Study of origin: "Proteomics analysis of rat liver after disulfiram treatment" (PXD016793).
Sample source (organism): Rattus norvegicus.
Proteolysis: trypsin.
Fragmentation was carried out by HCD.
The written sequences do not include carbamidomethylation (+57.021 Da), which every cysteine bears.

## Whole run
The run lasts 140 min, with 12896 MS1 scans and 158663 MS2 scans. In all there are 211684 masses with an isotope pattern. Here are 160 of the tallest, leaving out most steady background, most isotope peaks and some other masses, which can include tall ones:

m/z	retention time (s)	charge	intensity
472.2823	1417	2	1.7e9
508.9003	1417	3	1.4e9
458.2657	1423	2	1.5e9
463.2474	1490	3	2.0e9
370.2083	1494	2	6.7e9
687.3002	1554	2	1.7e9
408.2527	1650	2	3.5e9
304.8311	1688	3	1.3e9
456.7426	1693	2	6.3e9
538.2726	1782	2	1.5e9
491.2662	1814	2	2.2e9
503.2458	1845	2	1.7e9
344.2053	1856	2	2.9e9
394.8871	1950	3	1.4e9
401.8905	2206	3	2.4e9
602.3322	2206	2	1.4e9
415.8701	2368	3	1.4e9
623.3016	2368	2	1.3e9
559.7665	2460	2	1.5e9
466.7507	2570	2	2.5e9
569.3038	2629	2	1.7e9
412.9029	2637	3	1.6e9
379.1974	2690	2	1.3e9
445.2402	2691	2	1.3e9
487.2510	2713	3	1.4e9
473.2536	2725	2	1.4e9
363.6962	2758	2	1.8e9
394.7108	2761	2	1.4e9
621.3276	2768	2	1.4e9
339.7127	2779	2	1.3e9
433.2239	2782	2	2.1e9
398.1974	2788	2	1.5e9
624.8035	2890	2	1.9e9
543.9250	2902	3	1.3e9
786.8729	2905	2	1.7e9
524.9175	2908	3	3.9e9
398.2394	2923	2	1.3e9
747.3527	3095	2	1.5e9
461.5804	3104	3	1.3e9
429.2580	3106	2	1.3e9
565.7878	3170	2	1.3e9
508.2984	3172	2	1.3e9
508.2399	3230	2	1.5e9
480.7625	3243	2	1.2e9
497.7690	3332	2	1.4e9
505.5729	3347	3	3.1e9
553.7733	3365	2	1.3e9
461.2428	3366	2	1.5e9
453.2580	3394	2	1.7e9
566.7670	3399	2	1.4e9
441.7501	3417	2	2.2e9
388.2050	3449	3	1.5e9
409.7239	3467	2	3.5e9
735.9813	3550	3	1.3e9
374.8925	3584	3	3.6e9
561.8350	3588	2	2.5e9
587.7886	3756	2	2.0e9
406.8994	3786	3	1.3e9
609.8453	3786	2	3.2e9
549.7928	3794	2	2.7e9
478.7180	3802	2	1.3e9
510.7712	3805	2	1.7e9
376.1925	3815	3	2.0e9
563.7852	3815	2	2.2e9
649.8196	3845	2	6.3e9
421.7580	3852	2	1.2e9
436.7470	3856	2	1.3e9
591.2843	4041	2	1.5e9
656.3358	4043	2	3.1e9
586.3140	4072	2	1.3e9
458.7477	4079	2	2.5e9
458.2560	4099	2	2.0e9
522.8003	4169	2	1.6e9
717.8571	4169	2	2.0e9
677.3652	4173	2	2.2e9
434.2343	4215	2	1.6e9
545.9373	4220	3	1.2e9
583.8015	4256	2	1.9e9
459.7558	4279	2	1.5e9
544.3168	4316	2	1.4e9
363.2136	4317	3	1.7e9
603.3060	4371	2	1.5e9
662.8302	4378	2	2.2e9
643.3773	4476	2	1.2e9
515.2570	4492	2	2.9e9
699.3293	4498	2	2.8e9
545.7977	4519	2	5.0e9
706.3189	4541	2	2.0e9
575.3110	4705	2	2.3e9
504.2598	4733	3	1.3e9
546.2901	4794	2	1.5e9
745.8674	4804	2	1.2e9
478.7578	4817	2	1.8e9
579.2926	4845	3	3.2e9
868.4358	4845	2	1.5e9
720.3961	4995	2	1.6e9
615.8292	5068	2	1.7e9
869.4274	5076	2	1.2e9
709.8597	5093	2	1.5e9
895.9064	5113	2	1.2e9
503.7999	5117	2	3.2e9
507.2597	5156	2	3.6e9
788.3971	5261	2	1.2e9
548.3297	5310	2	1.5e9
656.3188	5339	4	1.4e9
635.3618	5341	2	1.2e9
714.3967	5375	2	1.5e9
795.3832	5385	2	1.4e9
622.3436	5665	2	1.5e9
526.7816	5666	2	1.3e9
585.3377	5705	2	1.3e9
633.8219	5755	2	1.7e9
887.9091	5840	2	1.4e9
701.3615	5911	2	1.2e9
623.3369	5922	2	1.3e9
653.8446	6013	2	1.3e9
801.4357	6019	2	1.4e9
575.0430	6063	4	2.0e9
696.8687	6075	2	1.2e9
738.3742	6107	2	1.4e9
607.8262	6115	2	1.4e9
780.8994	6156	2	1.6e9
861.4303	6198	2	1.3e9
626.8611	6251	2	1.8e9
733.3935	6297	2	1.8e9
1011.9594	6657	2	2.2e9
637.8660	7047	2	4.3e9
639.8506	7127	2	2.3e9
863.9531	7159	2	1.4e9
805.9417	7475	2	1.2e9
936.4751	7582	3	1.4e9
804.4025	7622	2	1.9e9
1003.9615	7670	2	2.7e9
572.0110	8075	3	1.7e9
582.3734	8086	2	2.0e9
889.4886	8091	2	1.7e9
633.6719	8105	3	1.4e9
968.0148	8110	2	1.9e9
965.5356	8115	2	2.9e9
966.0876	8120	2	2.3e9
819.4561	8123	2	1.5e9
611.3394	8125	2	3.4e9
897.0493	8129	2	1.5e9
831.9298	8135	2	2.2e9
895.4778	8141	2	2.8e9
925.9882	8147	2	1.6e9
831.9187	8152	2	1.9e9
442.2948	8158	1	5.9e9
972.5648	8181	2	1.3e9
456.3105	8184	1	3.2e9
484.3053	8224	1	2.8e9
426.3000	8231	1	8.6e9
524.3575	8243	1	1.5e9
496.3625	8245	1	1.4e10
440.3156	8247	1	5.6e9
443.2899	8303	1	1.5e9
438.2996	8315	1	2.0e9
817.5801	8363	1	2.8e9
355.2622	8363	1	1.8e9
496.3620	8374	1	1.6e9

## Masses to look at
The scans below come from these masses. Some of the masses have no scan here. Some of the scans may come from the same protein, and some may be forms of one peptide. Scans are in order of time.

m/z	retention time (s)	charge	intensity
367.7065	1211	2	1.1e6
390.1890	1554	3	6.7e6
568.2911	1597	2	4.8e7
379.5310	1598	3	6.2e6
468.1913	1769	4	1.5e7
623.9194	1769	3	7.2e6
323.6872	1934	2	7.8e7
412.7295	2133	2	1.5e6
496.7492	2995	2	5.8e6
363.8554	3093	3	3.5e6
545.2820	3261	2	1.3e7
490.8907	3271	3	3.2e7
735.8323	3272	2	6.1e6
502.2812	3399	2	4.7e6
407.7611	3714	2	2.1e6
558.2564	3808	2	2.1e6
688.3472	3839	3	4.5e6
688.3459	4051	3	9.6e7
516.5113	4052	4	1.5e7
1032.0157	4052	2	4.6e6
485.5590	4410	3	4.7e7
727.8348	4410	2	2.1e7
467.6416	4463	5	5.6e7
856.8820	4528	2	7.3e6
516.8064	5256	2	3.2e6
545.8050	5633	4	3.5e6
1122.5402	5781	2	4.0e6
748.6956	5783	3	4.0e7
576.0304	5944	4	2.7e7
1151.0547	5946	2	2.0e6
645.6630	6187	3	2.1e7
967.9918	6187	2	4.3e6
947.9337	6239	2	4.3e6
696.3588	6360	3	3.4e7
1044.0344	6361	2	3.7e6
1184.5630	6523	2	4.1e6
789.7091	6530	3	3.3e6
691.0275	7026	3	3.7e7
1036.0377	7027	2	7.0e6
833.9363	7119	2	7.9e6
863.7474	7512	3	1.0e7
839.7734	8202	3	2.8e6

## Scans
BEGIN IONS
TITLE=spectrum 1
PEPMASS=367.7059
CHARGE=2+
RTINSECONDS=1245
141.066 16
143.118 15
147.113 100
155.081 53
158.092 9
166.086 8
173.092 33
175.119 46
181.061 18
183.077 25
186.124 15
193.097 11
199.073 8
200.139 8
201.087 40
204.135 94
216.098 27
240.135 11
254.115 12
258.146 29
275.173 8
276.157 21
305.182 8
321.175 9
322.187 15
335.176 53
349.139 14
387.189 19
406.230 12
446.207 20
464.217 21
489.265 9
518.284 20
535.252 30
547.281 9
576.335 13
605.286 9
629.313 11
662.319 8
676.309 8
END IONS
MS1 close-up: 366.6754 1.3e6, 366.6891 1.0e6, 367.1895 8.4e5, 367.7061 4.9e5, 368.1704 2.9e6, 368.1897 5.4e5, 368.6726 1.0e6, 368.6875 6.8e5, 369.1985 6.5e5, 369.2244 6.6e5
Sequence: no confident match

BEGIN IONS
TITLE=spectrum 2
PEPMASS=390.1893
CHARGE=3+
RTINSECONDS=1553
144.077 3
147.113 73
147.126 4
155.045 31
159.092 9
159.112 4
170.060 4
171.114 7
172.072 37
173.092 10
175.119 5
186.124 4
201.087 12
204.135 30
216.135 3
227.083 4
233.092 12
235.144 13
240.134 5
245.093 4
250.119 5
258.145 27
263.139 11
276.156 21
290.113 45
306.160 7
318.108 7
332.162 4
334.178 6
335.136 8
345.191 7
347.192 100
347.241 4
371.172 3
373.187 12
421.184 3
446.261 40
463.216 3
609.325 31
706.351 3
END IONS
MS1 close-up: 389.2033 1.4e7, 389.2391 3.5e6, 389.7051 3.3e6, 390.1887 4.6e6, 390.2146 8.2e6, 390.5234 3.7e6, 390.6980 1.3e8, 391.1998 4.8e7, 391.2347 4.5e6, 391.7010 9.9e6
Sequence: not identified

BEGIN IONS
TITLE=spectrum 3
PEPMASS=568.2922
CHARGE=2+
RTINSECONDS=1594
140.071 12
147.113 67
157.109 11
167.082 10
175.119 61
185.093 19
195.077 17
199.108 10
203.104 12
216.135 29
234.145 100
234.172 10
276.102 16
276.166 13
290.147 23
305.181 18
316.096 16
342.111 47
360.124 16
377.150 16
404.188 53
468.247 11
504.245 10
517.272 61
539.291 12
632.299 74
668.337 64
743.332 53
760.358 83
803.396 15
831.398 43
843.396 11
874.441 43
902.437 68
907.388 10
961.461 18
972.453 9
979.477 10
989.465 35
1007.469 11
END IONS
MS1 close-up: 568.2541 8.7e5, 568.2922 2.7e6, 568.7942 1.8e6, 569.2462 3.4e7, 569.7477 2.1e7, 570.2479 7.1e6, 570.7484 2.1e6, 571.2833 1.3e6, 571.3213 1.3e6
Sequence: RPVGEEYASK [0.99]
Fragment assignments:
m/z 147.113: y1+
m/z 216.135: y2-H2O+
m/z 234.145: y2+
m/z 290.147: y5-H2O++
m/z 305.181: y3+
m/z 468.247: y4+
m/z 539.291: b5+
m/z 668.337: b6+
m/z 831.398: b7+
m/z 874.441: a8+
m/z 902.437: b8+
m/z 961.461: y9-H2O+
m/z 972.453: b9-NH3+
m/z 979.477: y9+
m/z 989.465: b9+

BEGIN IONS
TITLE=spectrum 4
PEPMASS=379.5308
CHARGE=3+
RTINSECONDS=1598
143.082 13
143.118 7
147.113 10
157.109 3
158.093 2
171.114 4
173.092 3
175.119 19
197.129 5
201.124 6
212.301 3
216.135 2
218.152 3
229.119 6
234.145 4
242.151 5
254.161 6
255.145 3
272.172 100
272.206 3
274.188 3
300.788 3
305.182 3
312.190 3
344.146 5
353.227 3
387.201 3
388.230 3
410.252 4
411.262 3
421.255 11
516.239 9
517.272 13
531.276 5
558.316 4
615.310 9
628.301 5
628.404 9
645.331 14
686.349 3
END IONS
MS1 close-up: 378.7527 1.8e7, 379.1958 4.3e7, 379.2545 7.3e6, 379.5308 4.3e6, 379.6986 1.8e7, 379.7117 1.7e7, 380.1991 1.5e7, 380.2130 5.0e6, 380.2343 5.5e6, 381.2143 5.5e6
Sequence: RPVGEEYASK at M+1 [0.90]
Fragment assignments:
m/z 147.113: y1+
m/z 216.135: y2-H2O+
m/z 234.145: y2+
m/z 254.161: b2+
m/z 305.182: y3+
m/z 353.227: b3+
m/z 410.252: b4+

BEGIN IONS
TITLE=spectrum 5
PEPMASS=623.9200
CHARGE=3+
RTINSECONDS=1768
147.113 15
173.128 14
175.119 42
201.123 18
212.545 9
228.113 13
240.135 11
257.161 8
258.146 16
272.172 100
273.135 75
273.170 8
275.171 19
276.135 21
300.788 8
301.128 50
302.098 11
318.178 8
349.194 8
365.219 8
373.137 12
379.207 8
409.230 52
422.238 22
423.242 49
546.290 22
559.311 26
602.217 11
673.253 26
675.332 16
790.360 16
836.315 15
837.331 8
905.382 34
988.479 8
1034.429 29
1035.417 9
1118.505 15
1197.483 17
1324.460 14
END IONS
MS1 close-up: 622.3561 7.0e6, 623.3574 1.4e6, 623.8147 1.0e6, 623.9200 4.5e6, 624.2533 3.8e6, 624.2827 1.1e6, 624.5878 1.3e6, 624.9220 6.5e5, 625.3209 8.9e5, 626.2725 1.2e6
Sequence: HYN(deam)GEAYEDDEHHPR [0.90]
Fragment assignments:
m/z 175.119: y1+
m/z 272.172: y2+
m/z 273.135: a2+
m/z 301.128: b2+
m/z 302.098: internal N(deam)GE
m/z 373.137: internal N(deam)GEA
m/z 409.230: y3+
m/z 546.290: y4+
m/z 602.217: b5+
m/z 673.253: b6+
m/z 675.332: y5+
m/z 790.360: y6+
m/z 836.315: b7+
m/z 905.382: y7+
m/z 1034.429: y8+
m/z 1197.483: y9+
m/z 1324.460: b11+

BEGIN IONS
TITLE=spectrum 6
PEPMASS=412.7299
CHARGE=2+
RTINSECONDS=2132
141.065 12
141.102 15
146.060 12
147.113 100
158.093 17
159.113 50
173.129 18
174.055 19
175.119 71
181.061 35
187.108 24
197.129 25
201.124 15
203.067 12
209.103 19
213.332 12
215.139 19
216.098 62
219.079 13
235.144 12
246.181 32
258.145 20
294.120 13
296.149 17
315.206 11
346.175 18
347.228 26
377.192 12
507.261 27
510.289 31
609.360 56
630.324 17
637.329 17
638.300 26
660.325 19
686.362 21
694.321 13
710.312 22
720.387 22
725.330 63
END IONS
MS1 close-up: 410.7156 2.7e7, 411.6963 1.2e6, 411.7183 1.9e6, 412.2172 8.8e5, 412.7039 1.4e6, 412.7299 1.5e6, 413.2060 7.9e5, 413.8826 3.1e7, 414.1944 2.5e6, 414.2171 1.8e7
Sequence: SQVYTVK [0.99]
Fragment assignments:
m/z 147.113: y1+
m/z 216.098: b2+
m/z 246.181: y2+
m/z 347.228: y3+
m/z 510.289: y4+
m/z 609.360: y5+
m/z 720.387: y6-NH3+

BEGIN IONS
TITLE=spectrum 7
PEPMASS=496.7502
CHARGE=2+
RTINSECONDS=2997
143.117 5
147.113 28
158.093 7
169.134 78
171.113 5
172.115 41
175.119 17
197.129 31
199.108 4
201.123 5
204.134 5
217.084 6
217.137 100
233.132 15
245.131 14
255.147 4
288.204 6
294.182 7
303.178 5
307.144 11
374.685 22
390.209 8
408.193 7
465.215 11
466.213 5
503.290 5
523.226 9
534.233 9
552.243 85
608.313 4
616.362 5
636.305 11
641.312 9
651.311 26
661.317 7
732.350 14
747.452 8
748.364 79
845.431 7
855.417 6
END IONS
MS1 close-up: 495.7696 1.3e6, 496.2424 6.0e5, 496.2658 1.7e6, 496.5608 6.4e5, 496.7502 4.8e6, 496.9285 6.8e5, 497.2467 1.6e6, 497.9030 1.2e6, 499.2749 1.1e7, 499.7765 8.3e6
Sequence: MLPVSGTCK [0.99]
Fragment assignments:
m/z 147.113: y1+
m/z 169.134: internal PV-CO
m/z 197.129: internal PV
m/z 217.137: a2+
m/z 245.131: b2+
m/z 307.144: y2+
m/z 374.685: y7++
m/z 408.193: y3+
m/z 465.215: y4+
m/z 534.233: y5-H2O+
m/z 552.243: y5+
m/z 651.311: y6+
m/z 748.364: y7+

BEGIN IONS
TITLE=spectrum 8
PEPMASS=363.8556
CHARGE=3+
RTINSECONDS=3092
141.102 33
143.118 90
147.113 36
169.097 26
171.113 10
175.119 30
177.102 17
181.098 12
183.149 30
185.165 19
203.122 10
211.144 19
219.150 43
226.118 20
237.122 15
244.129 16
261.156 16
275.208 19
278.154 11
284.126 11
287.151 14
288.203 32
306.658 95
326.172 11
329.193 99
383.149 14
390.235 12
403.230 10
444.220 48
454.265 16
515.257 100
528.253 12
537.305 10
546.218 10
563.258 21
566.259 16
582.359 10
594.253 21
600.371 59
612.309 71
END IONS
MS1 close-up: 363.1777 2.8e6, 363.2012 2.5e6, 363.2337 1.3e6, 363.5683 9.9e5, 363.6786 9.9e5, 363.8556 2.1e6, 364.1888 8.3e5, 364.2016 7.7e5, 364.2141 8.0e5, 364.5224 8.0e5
Sequence: GLMNHYINK [0.99]
Fragment assignments:
m/z 143.118: a2+
m/z 147.113: y1+
m/z 171.113: b2+
m/z 244.129: y2-NH3+
m/z 261.156: y2+
m/z 537.305: y4+

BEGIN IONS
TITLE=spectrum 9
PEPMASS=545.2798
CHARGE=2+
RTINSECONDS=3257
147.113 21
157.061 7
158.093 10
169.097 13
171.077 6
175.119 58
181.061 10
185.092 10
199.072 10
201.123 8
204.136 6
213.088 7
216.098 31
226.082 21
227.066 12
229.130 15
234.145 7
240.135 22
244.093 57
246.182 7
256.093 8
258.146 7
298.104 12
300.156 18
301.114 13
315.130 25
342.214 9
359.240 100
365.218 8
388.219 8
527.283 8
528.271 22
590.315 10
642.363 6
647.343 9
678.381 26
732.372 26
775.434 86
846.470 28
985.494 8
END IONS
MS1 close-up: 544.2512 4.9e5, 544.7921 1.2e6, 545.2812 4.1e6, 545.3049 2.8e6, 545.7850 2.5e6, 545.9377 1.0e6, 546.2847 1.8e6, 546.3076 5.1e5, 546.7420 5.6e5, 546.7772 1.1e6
Sequence: ENAAKSTSPGK [0.75]; something unlisted [0.25]
Fragment assignments:
m/z 147.113: y1+
m/z 204.136: y2+
m/z 216.098: a2+
m/z 226.082: b2-H2O+
m/z 227.066: b2-NH3+
m/z 244.093: b2+
m/z 298.104: b3-NH3+
m/z 315.130: b3+
m/z 388.219: y4+
m/z 775.434: y8+
m/z 846.470: y9+

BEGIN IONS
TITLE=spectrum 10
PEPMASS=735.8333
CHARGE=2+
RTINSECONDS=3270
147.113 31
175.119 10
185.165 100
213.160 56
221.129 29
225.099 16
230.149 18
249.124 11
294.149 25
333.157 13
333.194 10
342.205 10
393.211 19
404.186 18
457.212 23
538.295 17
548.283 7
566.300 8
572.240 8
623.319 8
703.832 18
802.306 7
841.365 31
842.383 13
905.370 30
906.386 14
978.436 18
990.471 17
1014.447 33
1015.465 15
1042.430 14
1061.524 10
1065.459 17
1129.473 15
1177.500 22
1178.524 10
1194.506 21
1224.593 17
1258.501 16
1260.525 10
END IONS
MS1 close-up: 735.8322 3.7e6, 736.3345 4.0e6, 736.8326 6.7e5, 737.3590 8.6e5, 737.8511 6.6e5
Sequence: LVESHGFEDYM(ox)K [0.99]
Fragment assignments:
m/z 147.113: y1+
m/z 185.165: a2+
m/z 213.160: b2+
m/z 225.099: internal SH
m/z 230.149: y2-CH4SO+
m/z 294.149: y2+
m/z 342.205: b3+
m/z 393.211: y3-CH4SO+
m/z 457.212: y3+
m/z 538.295: a5+
m/z 548.283: b5-H2O+
m/z 566.300: b5+
m/z 572.240: y4+
m/z 623.319: b6+
m/z 703.832: prec-CH4SO++
m/z 905.370: y7+
m/z 978.436: y8-CH4SO+
m/z 1014.447: b9+
m/z 1042.430: y8+
m/z 1065.459: y9-CH4SO+
m/z 1129.473: y9+
m/z 1177.500: b10+
m/z 1194.506: y10-CH4SO+
m/z 1258.501: y10+

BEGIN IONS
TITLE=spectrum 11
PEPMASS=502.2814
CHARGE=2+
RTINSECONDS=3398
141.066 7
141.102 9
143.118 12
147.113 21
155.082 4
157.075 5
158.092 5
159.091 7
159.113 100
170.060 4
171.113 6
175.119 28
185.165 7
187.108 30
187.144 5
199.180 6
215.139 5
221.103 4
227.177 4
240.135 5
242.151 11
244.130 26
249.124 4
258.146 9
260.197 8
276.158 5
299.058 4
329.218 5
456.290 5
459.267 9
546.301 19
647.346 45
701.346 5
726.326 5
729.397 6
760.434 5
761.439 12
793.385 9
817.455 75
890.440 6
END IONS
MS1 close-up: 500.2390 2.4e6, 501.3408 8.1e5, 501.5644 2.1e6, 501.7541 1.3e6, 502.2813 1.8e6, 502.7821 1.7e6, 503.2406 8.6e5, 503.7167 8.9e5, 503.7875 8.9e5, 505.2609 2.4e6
Sequence: SVGLTSGINR [0.99]
Fragment assignments:
m/z 143.118: internal GL-CO
m/z 158.092: y1-NH3+
m/z 159.113: a2+
m/z 171.113: internal GL
m/z 175.119: y1+
m/z 187.108: b2+
m/z 187.144: internal LT-CO
m/z 215.139: internal LT
m/z 240.135: internal SGI-H2O
m/z 244.130: b3+
m/z 258.146: internal SGI
m/z 459.267: y4+
m/z 546.301: y5+
m/z 647.346: y6+
m/z 760.434: y7+
m/z 817.455: y8+

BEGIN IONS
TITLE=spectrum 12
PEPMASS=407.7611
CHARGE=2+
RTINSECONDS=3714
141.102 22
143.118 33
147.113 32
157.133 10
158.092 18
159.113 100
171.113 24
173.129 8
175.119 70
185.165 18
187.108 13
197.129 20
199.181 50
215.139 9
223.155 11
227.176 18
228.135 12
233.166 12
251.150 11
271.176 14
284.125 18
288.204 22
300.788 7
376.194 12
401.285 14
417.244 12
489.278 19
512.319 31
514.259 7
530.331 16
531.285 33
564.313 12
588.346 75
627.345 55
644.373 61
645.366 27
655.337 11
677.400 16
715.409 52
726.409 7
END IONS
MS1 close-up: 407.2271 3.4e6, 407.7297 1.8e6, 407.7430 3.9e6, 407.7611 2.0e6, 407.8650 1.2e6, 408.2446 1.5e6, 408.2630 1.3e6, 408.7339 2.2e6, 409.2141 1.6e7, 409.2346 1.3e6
Sequence: not identified

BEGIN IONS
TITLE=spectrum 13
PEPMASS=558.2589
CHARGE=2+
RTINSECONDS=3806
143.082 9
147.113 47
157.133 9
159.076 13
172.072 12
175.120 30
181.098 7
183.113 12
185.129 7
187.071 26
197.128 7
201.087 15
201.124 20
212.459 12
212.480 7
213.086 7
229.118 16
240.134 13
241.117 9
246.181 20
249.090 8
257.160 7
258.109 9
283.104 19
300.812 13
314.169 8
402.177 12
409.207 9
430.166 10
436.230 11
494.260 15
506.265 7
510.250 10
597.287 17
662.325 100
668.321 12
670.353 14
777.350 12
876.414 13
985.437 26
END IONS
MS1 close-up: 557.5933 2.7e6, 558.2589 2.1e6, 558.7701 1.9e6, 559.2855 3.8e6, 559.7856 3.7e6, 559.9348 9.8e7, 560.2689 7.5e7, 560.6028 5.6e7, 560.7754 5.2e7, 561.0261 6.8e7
Sequence: EGNFASTFDK [0.85]; something unlisted [0.15]
Fragment assignments:
m/z 147.113: y1+
m/z 159.076: a2+
m/z 187.071: b2+
m/z 283.104: b3-H2O+
m/z 409.207: y3+
m/z 510.250: y4+
m/z 597.287: y5+
m/z 668.321: y6+

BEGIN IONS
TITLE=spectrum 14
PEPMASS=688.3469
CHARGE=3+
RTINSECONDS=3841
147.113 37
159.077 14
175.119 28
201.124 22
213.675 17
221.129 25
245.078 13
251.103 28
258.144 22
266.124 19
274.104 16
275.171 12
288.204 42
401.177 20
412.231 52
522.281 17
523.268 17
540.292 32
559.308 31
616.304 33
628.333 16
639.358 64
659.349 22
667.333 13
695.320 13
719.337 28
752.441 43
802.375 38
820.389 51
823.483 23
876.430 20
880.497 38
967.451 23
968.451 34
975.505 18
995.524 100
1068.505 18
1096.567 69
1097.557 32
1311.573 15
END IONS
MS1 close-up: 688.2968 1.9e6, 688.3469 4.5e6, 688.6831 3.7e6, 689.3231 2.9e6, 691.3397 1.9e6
Sequence: KTETVCTFTDGALVQHQK [0.99]
Fragment assignments:
m/z 147.113: y1+
m/z 201.124: internal TV
m/z 258.144: y2-NH3+
m/z 266.124: internal QH
m/z 274.104: internal TDG
m/z 275.171: y2+
m/z 412.231: y3+
m/z 522.281: y4-H2O+
m/z 523.268: y4-NH3+
m/z 540.292: y4+
m/z 559.308: b5+
m/z 639.358: y5+
m/z 719.337: b6+
m/z 752.441: y6+
m/z 802.375: b7-H2O+
m/z 820.389: b7+
m/z 823.483: y7+
m/z 880.497: y8+
m/z 967.451: b8+
m/z 995.524: y9+
m/z 1068.505: b9+
m/z 1096.567: y10+
m/z 1311.573: b12+

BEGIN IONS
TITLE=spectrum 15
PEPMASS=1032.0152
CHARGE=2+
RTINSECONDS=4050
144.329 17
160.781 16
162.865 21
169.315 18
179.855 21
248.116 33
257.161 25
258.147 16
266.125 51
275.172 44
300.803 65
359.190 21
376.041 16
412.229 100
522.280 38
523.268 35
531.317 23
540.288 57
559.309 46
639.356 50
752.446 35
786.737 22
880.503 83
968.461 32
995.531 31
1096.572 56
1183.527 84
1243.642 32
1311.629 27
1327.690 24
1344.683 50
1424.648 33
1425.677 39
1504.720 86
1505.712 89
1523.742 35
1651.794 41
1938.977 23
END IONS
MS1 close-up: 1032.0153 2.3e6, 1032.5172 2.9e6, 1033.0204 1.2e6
Same neutral mass as scan 14, in a different charge state, but 3 min later. Shared peaks include scan 14's y2+, y3+, y4+, y5+, y6+, y8+, y9+ and y10+.
Sequence: KTETVCTFTDGALVQHQK [0.99]
Fragment assignments:
m/z 257.161: y2-H2O+
m/z 258.147: y2-NH3+
m/z 266.125: internal QH
m/z 275.172: y2+
m/z 359.190: b3+
m/z 412.229: y3+
m/z 522.280: y4-H2O+
m/z 523.268: y4-NH3+
m/z 540.288: y4+
m/z 559.309: b5+
m/z 639.356: y5+
m/z 752.446: y6+
m/z 880.503: y8+
m/z 995.531: y9+
m/z 1096.572: y10+
m/z 1183.527: b10+
m/z 1243.642: y11+
m/z 1344.683: y12+
m/z 1504.720: y13+
m/z 1505.712: b14-H2O+
m/z 1523.742: b14+
m/z 1651.794: b15+

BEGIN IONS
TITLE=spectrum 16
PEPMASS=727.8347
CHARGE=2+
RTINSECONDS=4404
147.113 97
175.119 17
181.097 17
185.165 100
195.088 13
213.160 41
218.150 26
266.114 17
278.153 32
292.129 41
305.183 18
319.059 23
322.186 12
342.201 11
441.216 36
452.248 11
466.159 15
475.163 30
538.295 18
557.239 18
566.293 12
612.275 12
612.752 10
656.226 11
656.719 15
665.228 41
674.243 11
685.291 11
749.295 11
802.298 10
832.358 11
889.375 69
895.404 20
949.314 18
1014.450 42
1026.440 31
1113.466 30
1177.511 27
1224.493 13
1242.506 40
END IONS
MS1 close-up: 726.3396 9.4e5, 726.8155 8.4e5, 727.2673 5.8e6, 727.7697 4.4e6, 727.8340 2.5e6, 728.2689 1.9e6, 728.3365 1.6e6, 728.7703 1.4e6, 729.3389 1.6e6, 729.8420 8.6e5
Relative to scan 10, this peptide measures about 16.00 Da lighter. Shared peaks include that scan's b2+, b3+, b5+, b9+, b10+ and y1+. Shifted by that mass: scan 10's y2+ to 278.153, y3+ to 441.216, y7+ to 889.375, y8+ to 1026.440, y9+ to 1113.466.
Sequence: LVESHGFEDYMK [0.99]
Fragment assignments:
m/z 147.113: y1+
m/z 185.165: a2+
m/z 195.088: internal HG
m/z 213.160: b2+
m/z 278.153: y2+
m/z 342.201: b3+
m/z 441.216: y3+
m/z 538.295: a5+
m/z 557.239: y9++
m/z 566.293: b5+
m/z 612.752: y10-H2O++
m/z 685.291: y5+
m/z 832.358: y6+
m/z 889.375: y7+
m/z 1014.450: b9+
m/z 1026.440: y8+
m/z 1113.466: y9+
m/z 1177.511: b10+
m/z 1224.493: y10-H2O+
m/z 1242.506: y10+

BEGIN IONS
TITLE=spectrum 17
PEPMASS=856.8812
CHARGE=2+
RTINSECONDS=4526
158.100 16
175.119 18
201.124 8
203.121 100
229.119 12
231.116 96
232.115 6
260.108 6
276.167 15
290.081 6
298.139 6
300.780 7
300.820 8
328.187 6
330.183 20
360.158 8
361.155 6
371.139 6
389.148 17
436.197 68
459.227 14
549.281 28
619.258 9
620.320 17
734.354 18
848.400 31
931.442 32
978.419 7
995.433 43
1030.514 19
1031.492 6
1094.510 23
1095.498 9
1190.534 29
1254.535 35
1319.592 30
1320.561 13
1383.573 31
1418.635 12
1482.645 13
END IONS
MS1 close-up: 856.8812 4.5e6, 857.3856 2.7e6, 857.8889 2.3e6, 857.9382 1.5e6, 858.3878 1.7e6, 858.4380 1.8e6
Sequence: MVVECVM(ox)NNAICTR [0.99]
Fragment assignments:
m/z 175.119: y1+
m/z 201.124: internal VE-CO
m/z 203.121: a2+
m/z 229.119: internal VE
m/z 231.116: b2+
m/z 260.108: internal CV
m/z 276.167: y2+
m/z 290.081: internal EC
m/z 328.187: internal VVE
m/z 330.183: b3+
m/z 361.155: internal VM(ox)N
m/z 371.139: internal VEC-H2O
m/z 389.148: internal VEC
m/z 436.197: y3+
m/z 459.227: b4+
m/z 549.281: y4+
m/z 619.258: b5+
m/z 620.320: y5+
m/z 734.354: y6+
m/z 848.400: y7+
m/z 931.442: y8-CH4SO+
m/z 978.419: y8-NH3+
m/z 995.433: y8+
m/z 1030.514: y9-CH4SO+
m/z 1094.510: y9+
m/z 1190.534: y10-CH4SO+
m/z 1254.535: y10+
m/z 1383.573: y11+
m/z 1482.645: y12+

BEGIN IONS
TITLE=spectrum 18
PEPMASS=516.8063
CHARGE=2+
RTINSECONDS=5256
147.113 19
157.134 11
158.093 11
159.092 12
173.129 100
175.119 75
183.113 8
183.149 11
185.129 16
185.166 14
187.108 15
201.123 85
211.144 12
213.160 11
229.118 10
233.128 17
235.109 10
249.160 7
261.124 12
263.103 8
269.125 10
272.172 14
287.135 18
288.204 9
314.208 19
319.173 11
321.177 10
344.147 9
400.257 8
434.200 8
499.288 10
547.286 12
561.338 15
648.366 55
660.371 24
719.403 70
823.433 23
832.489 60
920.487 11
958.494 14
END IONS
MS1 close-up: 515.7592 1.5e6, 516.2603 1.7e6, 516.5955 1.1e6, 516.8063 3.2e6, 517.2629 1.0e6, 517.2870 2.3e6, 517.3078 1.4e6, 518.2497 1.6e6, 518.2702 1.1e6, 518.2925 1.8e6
Sequence: SLLASSLSVR [0.99]
Fragment assignments:
m/z 157.134: internal LA-CO
m/z 158.093: y1-NH3+
m/z 173.129: a2+
m/z 175.119: y1+
m/z 183.113: b2-H2O+
m/z 185.129: internal LA
m/z 187.108: internal SV
m/z 201.123: b2+
m/z 314.208: b3+
m/z 561.338: y5+
m/z 648.366: y6+
m/z 719.403: y7+
m/z 832.489: y8+

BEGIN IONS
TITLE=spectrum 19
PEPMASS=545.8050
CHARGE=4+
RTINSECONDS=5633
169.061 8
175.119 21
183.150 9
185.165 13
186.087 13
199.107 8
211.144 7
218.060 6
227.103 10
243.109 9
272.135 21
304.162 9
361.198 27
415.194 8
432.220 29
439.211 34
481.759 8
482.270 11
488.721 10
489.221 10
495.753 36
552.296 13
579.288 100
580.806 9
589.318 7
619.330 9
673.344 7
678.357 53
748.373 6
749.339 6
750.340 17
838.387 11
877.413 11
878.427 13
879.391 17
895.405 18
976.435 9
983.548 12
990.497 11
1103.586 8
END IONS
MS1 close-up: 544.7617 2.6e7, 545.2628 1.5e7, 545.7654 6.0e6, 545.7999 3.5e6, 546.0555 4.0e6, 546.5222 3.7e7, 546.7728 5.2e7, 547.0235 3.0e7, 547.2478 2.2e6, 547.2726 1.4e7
Sequence: not identified

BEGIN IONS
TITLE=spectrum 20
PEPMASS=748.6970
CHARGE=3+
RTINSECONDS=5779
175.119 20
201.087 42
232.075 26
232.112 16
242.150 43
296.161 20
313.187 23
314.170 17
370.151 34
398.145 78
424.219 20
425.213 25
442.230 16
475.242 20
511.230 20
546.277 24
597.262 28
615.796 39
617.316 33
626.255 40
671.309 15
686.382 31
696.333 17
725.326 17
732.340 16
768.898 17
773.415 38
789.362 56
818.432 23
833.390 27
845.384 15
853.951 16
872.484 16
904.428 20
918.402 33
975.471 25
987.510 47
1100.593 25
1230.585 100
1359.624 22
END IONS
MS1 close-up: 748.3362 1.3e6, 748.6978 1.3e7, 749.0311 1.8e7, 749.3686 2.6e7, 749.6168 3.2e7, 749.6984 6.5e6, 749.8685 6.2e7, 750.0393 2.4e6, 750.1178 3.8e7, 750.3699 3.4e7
Sequence: EALQLACVEPSAAAHVGDSYR [0.99]
Fragment assignments:
m/z 175.119: y1+
m/z 201.087: b2+
m/z 232.075: internal AC
m/z 242.150: internal LQ
m/z 296.161: b3-H2O+
m/z 313.187: internal ALQ
m/z 314.170: b3+
m/z 424.219: b4-H2O+
m/z 425.213: y3+
m/z 442.230: b4+
m/z 597.262: y5+
m/z 615.796: y12++
m/z 671.309: y13-H2O++
m/z 696.333: y6+
m/z 833.390: y7+
m/z 845.384: y16++
m/z 904.428: y8+
m/z 975.471: y9+
m/z 1230.585: y12+
m/z 1359.624: y13+

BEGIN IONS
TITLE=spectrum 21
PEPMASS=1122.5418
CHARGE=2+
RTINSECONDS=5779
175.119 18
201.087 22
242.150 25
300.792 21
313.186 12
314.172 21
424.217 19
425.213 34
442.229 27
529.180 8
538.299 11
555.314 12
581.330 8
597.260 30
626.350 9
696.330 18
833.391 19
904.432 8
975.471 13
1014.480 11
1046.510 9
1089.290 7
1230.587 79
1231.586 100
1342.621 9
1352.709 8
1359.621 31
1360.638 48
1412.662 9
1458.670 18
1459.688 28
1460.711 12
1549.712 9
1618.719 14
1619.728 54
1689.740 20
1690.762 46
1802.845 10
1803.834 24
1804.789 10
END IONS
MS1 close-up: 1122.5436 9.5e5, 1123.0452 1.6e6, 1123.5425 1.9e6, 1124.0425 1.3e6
The same neutral mass as scan 20, at another charge and at about the same time. The peaks in common include scan 20's y3+, y5+, y6+, y7+, y8+, y9+, y12+ and y13+.
Sequence: EALQLACVEPSAAAHVGDSYR [0.99]
Fragment assignments:
m/z 175.119: y1+
m/z 201.087: b2+
m/z 242.150: internal LQ
m/z 313.186: internal ALQ
m/z 314.172: b3+
m/z 424.217: b4-H2O+
m/z 425.213: y3+
m/z 442.229: b4+
m/z 555.314: b5+
m/z 597.260: y5+
m/z 626.350: b6+
m/z 696.330: y6+
m/z 833.391: y7+
m/z 904.432: y8+
m/z 975.471: y9+
m/z 1014.480: b9+
m/z 1046.510: y10+
m/z 1230.587: y12+
m/z 1231.586: y12+ iso1
m/z 1342.621: y13-NH3+
m/z 1359.621: y13+
m/z 1618.719: y15+
m/z 1689.740: y16+
m/z 1802.845: y17+

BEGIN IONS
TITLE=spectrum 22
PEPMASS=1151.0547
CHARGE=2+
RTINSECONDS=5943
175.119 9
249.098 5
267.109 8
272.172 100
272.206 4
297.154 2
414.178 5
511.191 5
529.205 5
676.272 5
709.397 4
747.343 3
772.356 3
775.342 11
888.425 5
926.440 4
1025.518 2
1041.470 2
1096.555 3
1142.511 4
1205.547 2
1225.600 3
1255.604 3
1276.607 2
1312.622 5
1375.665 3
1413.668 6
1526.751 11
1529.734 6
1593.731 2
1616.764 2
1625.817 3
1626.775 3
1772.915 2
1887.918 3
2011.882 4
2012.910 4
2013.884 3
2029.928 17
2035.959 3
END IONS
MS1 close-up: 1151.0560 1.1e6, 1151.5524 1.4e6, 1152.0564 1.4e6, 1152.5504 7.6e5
Sequence: EHFDFVLTSEAVGCPKPDPR [0.99]
Fragment assignments:
m/z 175.119: y1+
m/z 249.098: b2-H2O+
m/z 267.109: b2+
m/z 272.172: y2+
m/z 414.178: b3+
m/z 511.191: b4-H2O+
m/z 529.205: b4+
m/z 676.272: b5+
m/z 709.397: y6+
m/z 747.343: a6+
m/z 775.342: b6+
m/z 888.425: b7+
m/z 1025.518: y9+
m/z 1096.555: y10+
m/z 1205.547: b10+
m/z 1225.600: y11+
m/z 1312.622: y12+
m/z 1375.665: b12+
m/z 1413.668: y13+
m/z 1526.751: y14+
m/z 1625.817: y15+
m/z 1772.915: y16+
m/z 1887.918: y17+
m/z 2012.910: b18-NH3+
m/z 2029.928: b18+

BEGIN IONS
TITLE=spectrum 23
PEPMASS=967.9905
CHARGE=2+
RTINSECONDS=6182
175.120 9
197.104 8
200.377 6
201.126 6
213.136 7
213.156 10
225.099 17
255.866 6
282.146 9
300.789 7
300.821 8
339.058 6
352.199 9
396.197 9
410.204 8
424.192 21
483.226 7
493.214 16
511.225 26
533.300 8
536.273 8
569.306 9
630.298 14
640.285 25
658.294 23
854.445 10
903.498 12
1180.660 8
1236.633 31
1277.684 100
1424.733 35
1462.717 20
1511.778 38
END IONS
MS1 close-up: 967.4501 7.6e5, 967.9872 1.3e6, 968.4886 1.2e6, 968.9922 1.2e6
Sequence: AQSHSFPNYGLSLGLTSR [0.90]
Fragment assignments:
m/z 175.120: y1+
m/z 197.104: internal SH-CO
m/z 225.099: internal SH
m/z 396.197: a4+
m/z 424.192: b4+
m/z 483.226: a5+
m/z 493.214: b5-H2O+
m/z 511.225: b5+
m/z 533.300: y5+
m/z 630.298: a6+
m/z 640.285: b6-H2O+
m/z 658.294: b6+
m/z 1277.684: y12+
m/z 1424.733: y13+
m/z 1511.778: y14+

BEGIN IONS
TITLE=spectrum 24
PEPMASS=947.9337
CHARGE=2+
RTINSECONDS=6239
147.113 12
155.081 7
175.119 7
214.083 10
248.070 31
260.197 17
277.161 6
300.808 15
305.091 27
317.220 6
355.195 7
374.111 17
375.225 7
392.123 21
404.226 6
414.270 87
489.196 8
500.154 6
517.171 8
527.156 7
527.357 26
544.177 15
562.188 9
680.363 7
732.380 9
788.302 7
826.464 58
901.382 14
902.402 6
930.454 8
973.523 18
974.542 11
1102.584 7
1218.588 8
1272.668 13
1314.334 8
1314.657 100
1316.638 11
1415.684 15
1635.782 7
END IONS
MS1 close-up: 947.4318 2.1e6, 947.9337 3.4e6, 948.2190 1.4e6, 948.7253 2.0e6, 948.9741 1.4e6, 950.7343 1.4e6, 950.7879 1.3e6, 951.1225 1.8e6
Sequence: SCGSSTPDEFPSDIPGIK at M+1 [0.99]
Fragment assignments:
m/z 147.113: y1+
m/z 155.081: internal PG
m/z 248.070: b2+
m/z 260.197: y2+
m/z 305.091: b3+
m/z 317.220: y3+
m/z 374.111: b4-H2O+
m/z 392.123: b4+
m/z 414.270: y4+
m/z 489.196: internal PDEF
m/z 527.357: y5+
m/z 562.188: b6-H2O+
m/z 826.464: y8+
m/z 973.523: y9+
m/z 1102.584: y10+
m/z 1314.657: y12+

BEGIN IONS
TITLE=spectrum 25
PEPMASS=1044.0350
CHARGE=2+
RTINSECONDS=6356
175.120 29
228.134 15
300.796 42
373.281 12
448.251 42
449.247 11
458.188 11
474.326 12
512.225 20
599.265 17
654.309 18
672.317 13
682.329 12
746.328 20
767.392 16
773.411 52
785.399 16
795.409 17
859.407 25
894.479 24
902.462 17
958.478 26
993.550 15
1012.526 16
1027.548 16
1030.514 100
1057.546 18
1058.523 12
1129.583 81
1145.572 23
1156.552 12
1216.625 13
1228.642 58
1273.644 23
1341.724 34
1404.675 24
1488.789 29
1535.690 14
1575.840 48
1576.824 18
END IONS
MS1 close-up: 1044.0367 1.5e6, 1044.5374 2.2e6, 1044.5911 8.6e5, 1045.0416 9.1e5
Sequence: AVGM(ox)HSFLVVGAEPLDSSVR [0.99]
Fragment assignments:
m/z 175.120: y1+
m/z 228.134: b3+
m/z 448.251: y4+
m/z 512.225: b5+
m/z 599.265: b6+
m/z 682.329: b7-CH4SO+
m/z 746.328: b7+
m/z 773.411: y7+
m/z 795.409: b8-CH4SO+
m/z 859.407: b8+
m/z 894.479: b9-CH4SO+
m/z 902.462: y8+
m/z 958.478: b9+
m/z 993.550: b10-CH4SO+
m/z 1012.526: y10-H2O+
m/z 1030.514: y10+
m/z 1057.546: b10+
m/z 1129.583: y11+
m/z 1228.642: y12+
m/z 1341.724: y13+
m/z 1488.789: y14+
m/z 1575.840: y15+

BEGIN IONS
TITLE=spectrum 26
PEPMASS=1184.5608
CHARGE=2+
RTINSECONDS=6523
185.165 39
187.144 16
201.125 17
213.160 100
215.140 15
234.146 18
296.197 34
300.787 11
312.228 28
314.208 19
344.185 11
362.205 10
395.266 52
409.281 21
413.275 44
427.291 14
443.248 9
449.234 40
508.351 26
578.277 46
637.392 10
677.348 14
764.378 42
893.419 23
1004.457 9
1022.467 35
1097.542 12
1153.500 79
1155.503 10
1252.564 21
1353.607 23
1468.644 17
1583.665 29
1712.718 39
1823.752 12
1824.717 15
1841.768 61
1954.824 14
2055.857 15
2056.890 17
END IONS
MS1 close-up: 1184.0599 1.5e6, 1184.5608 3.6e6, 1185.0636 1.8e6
Sequence: VLVTIEEDDTVMEESVESQSK at M+1 [0.99]
Fragment assignments:
m/z 185.165: a2+
m/z 187.144: internal TI-CO
m/z 201.125: internal VT
m/z 213.160: b2+
m/z 215.140: internal TI
m/z 234.146: y2+
m/z 296.197: internal LVT-H2O
m/z 312.228: b3+
m/z 314.208: internal LVT
m/z 362.205: y3+
m/z 395.266: b4-H2O+
m/z 413.275: b4+
m/z 427.291: internal LVTI
m/z 443.248: internal VTIE
m/z 449.234: y4+
m/z 508.351: b5-H2O+
m/z 578.277: y5+
m/z 637.392: b6-H2O+
m/z 677.348: y6+
m/z 764.378: y7+
m/z 893.419: y8+
m/z 1004.457: y9-H2O+
m/z 1022.467: y9+
m/z 1097.542: b10-H2O+
m/z 1153.500: y10+
m/z 1252.564: y11+
m/z 1353.607: y12+
m/z 1468.644: y13+
m/z 1583.665: y14+
m/z 1712.718: y15+
m/z 1823.752: y16-H2O+
m/z 1824.717: y16-NH3+
m/z 1841.768: y16+
m/z 1954.824: y17+
m/z 2055.857: y18+

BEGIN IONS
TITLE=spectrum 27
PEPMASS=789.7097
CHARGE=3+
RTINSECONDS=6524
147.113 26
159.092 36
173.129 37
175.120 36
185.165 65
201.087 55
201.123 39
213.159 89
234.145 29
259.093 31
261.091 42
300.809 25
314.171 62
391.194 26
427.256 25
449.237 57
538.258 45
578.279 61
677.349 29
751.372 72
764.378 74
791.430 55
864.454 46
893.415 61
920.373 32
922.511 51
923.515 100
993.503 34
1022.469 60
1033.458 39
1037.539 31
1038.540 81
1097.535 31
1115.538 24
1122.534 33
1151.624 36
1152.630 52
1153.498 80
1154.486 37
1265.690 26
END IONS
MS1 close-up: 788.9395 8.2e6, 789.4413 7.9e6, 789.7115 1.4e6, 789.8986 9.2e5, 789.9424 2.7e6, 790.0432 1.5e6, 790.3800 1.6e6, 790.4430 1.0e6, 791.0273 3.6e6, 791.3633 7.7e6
Sequence: VLVTIEEDDTVMEESVESQSK [0.99]
Fragment assignments:
m/z 147.113: y1+
m/z 185.165: a2+
m/z 213.159: b2+
m/z 234.145: y2+
m/z 449.237: y4+
m/z 578.279: y5+
m/z 677.349: y6+
m/z 764.378: y7+
m/z 893.415: y8+
m/z 1022.469: y9+
m/z 1097.535: b10-H2O+
m/z 1115.538: b10+
m/z 1153.498: y10+

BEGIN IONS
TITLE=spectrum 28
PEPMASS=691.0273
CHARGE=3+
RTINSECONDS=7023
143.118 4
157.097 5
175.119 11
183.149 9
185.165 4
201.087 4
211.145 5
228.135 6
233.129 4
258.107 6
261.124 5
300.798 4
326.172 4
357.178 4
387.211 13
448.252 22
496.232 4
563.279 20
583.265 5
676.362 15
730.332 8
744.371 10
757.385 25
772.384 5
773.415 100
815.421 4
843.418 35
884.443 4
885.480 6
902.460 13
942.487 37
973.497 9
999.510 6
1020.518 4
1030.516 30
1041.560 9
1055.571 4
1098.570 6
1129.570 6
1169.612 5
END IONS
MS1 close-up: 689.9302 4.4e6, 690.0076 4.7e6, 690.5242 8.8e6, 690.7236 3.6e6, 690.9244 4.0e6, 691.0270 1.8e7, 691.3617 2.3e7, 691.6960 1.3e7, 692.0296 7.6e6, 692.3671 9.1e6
Against scan 25, this peptide measures about 16.00 Da lighter. Recurring here: scan 25's b3+, y1+, y4+, y7+, y8+ and y10+. Shifted by that mass: scan 25's b5+ to 496.232, b6+ to 583.265, b7+ to 730.332, b8+ to 843.418, b9+ to 942.487.
Sequence: AVGMHSFLVVGAEPLDSSVR [0.99]
Fragment assignments:
m/z 143.118: a2+
m/z 157.097: internal VG
m/z 175.119: y1+
m/z 183.149: internal PL-CO
m/z 201.087: internal AE
m/z 211.145: internal PL
m/z 228.135: b3+
m/z 258.107: internal GAE
m/z 326.172: internal PLD
m/z 357.178: internal VGAE
m/z 387.211: y7++
m/z 448.252: y4+
m/z 496.232: b5+
m/z 563.279: y5+
m/z 583.265: b6+
m/z 676.362: y6+
m/z 730.332: b7+
m/z 773.415: y7+
m/z 815.421: a8+
m/z 843.418: b8+
m/z 884.443: y8-H2O+
m/z 902.460: y8+
m/z 942.487: b9+
m/z 973.497: y9+
m/z 1030.516: y10+
m/z 1041.560: b10+
m/z 1098.570: b11+
m/z 1169.612: b12+

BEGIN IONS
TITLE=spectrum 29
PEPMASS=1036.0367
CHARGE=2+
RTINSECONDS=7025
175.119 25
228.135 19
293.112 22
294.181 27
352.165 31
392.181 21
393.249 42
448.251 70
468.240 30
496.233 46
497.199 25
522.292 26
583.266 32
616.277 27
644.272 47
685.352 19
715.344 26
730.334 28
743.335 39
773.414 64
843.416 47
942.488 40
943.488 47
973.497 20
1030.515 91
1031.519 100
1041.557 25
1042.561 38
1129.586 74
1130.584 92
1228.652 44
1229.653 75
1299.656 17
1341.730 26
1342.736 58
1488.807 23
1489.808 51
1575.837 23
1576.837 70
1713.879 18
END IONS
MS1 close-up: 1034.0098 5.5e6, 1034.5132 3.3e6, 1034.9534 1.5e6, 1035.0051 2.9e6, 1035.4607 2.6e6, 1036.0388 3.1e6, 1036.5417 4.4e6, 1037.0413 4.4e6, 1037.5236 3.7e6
The same neutral mass as scan 28, at another charge and at about the same time. Recurring here: that scan's b8+, b9+, b10+, y1+, y4+, y7+, y9+ and y10+.
Sequence: AVGMHSFLVVGAEPLDSSVR [0.99]
Fragment assignments:
m/z 175.119: y1+
m/z 228.135: b3+
m/z 448.251: y4+
m/z 468.240: a5+
m/z 496.233: b5+
m/z 583.266: b6+
m/z 730.334: b7+
m/z 773.414: y7+
m/z 843.416: b8+
m/z 942.488: b9+
m/z 943.488: b9+ iso1
m/z 973.497: y9+
m/z 1030.515: y10+
m/z 1031.519: y10+ iso1
m/z 1041.557: b10+
m/z 1129.586: y11+
m/z 1130.584: y11+ iso1
m/z 1228.652: y12+
m/z 1341.730: y13+
m/z 1488.807: y14+
m/z 1575.837: y15+

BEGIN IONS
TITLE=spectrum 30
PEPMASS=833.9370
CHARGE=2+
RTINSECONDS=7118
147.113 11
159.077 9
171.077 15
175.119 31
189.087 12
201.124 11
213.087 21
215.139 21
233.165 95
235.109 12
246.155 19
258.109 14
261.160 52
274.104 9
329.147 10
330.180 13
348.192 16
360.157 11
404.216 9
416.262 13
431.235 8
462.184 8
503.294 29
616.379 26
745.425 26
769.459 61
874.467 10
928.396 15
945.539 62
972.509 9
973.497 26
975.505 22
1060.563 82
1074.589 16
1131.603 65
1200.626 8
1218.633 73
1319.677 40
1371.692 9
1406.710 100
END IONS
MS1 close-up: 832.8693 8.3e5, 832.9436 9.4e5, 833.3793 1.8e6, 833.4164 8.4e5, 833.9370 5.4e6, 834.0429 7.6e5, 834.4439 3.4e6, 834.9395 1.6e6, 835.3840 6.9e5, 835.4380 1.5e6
Sequence: IFSTSADLSELSAVAR [0.99]
Fragment assignments:
m/z 159.077: internal SA
m/z 171.077: internal ST-H2O
m/z 175.119: y1+
m/z 189.087: internal ST
m/z 201.124: internal LS
m/z 233.165: a2+
m/z 235.109: internal FS
m/z 246.155: y2+
m/z 261.160: b2+
m/z 274.104: internal SAD
m/z 330.180: b3-H2O+
m/z 348.192: b3+
m/z 416.262: y4+
m/z 503.294: y5+
m/z 616.379: y6+
m/z 745.425: y7+
m/z 945.539: y9+
m/z 1060.563: y10+
m/z 1131.603: y11+
m/z 1200.626: y12-H2O+
m/z 1218.633: y12+
m/z 1319.677: y13+
m/z 1406.710: y14+

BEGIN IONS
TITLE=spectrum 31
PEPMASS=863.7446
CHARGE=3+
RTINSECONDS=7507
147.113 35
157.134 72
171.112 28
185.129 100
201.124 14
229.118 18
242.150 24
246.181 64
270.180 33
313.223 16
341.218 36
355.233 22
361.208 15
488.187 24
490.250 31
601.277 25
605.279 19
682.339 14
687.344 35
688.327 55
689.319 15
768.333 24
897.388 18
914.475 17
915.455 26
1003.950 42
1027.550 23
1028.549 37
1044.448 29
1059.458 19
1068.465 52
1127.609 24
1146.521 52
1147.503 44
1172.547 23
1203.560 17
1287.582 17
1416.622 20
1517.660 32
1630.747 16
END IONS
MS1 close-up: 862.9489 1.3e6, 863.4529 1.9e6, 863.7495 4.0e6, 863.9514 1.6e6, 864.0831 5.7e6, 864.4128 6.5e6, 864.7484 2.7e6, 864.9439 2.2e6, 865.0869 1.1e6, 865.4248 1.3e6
Sequence: LAIGVEGGFDLTEDKFEYDEDVK [0.99]
Fragment assignments:
m/z 147.113: y1+
m/z 157.134: a2+
m/z 171.112: internal IG
m/z 185.129: b2+
m/z 201.124: internal VE-CO
m/z 229.118: internal VE
m/z 242.150: internal AIG
m/z 246.181: y2+
m/z 270.180: internal IGV
m/z 341.218: internal AIGV
m/z 355.233: b4+
m/z 361.208: y3+
m/z 490.250: y4+
m/z 605.279: y5+
m/z 768.333: y6+
m/z 897.388: y7+
m/z 1003.950: y17++
m/z 1044.448: y8+
m/z 1059.458: y18-H2O++
m/z 1068.465: y18++
m/z 1146.521: y20++
m/z 1172.547: y9+
m/z 1287.582: y10+
m/z 1416.622: y11+
m/z 1517.660: y12+
m/z 1630.747: y13+

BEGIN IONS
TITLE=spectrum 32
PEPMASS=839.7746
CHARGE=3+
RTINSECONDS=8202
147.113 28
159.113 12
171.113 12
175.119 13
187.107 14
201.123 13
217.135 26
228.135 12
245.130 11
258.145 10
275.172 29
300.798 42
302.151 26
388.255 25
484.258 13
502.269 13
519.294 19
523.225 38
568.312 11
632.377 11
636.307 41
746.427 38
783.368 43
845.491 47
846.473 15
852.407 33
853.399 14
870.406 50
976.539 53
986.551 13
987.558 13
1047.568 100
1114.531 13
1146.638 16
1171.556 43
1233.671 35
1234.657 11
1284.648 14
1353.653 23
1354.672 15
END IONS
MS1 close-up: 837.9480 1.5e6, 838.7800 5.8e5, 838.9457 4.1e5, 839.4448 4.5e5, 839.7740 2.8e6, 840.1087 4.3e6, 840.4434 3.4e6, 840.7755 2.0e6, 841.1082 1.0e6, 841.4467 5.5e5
Sequence: HDGNVIFSPFGLSVAMVNLMLGAK [0.99]
Fragment assignments:
m/z 147.113: y1+
m/z 159.113: internal SV-CO
m/z 171.113: internal GL
m/z 187.107: internal SV
m/z 201.123: y2-NH3+
m/z 217.135: internal PF-CO
m/z 228.135: internal NL
m/z 245.130: internal PF
m/z 258.145: y3-NH3+
m/z 275.172: y3+
m/z 302.151: internal PFG
m/z 388.255: y4+
m/z 502.269: y5-NH3+
m/z 519.294: y5+
m/z 523.225: b5+
m/z 632.377: y6+
m/z 636.307: b6+
m/z 746.427: y7+
m/z 783.368: b7+
m/z 845.491: y8+
m/z 852.407: b8-H2O+
m/z 870.406: b8+
m/z 976.539: y9+
m/z 1047.568: y10+
m/z 1114.531: b10+
m/z 1146.638: y11+
m/z 1171.556: b11+
m/z 1233.671: y12+
m/z 1284.648: b12+
m/z 1353.653: b13-H2O+

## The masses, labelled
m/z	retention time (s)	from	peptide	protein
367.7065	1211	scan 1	unknown	-
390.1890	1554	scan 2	unknown	-
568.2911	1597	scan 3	RPVGEEYASK	Hdhd3
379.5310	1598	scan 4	RPVGEEYASK at M+1	Hdhd3
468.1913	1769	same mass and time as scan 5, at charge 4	HYN(deam)GEAYEDDEHHPR	Dnaja1
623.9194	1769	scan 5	HYN(deam)GEAYEDDEHHPR	Dnaja1
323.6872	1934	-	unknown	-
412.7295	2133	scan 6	SQVYTVK	Lbr
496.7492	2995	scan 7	MLPVSGTCK	THUMP domain containing 1 (A0ABK0LET2)
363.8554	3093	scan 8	GLMNHYINK	Serpina10
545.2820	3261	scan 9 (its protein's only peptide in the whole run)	ENAAKSTSPGK (uncertain)	RIKEN cDNA 4930433I11 gene like (Q4V8D0), if the peptide is right (rests on one peptide)
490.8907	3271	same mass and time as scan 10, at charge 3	LVESHGFEDYM(ox)K	Fabp5
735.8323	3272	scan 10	LVESHGFEDYM(ox)K	Fabp5
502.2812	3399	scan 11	SVGLTSGINR	Pex11a
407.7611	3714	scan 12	unknown	-
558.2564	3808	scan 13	EGNFASTFDK	Serpina10
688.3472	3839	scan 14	KTETVCTFTDGALVQHQK	Fabp5
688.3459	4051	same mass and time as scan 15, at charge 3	KTETVCTFTDGALVQHQK	Fabp5
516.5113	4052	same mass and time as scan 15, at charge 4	KTETVCTFTDGALVQHQK	Fabp5
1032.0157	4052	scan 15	KTETVCTFTDGALVQHQK	Fabp5
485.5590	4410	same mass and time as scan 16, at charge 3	LVESHGFEDYMK	Fabp5
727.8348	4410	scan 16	LVESHGFEDYMK	Fabp5
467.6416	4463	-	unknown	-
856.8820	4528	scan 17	MVVECVM(ox)NNAICTR	Fabp5
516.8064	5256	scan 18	SLLASSLSVR	Echdc1
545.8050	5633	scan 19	unknown	-
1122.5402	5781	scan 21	EALQLACVEPSAAAHVGDSYR	Hdhd3
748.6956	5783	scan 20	EALQLACVEPSAAAHVGDSYR	Hdhd3
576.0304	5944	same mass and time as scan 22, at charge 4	EHFDFVLTSEAVGCPKPDPR	Hdhd3
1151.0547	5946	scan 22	EHFDFVLTSEAVGCPKPDPR	Hdhd3
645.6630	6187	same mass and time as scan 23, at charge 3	AQSHSFPNYGLSLGLTSR	Hdhd3
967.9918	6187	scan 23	AQSHSFPNYGLSLGLTSR	Hdhd3
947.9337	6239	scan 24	SCGSSTPDEFPSDIPGIK at M+1	Eif2s3y
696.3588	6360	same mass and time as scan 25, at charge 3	AVGM(ox)HSFLVVGAEPLDSSVR	Hdhd3
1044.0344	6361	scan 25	AVGM(ox)HSFLVVGAEPLDSSVR	Hdhd3
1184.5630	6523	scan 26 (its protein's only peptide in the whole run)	VLVTIEEDDTVMEESVESQSK at M+1	N-acetylneuraminic acid synthase (Sialic acid synthase) (Predicted), isoform CRA_b (A6IJC3) (rests on one peptide)
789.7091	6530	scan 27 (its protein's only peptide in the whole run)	VLVTIEEDDTVMEESVESQSK	N-acetylneuraminic acid synthase (Sialic acid synthase) (Predicted), isoform CRA_b (A6IJC3) (rests on one peptide)
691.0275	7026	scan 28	AVGMHSFLVVGAEPLDSSVR	Hdhd3
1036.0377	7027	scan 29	AVGMHSFLVVGAEPLDSSVR	Hdhd3
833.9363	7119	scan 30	IFSTSADLSELSAVAR	Serpina10
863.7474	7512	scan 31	LAIGVEGGFDLTEDKFEYDEDVK	Usp5
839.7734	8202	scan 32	HDGNVIFSPFGLSVAMVNLMLGAK	Serpina10

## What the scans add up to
- Scans 3, 4, 20, 21, 22, 23, 25, 28 and 29: 5 peptides of Haloacid dehalogenase-like hydrolase domain-containing protein 3 (Hdhd3, A6J7V3). These scans cover residues 23-32, 55-72, 152-171, 175-195 and 203-222 of its 251 residues.
- Scans 8, 13, 30 and 32: 4 peptides of Protein Z-dependent protease inhibitor (Serpina10, Q62975). These scans cover residues 86-109, 195-203, 264-273 and 352-367 of its 436 residues.
- Scans 10, 14, 15, 16 and 17: 3 peptides of Fatty acid-binding protein 5 (Fabp5, P55053). These scans cover residues 13-24, 82-99 and 116-129 of its 135 residues.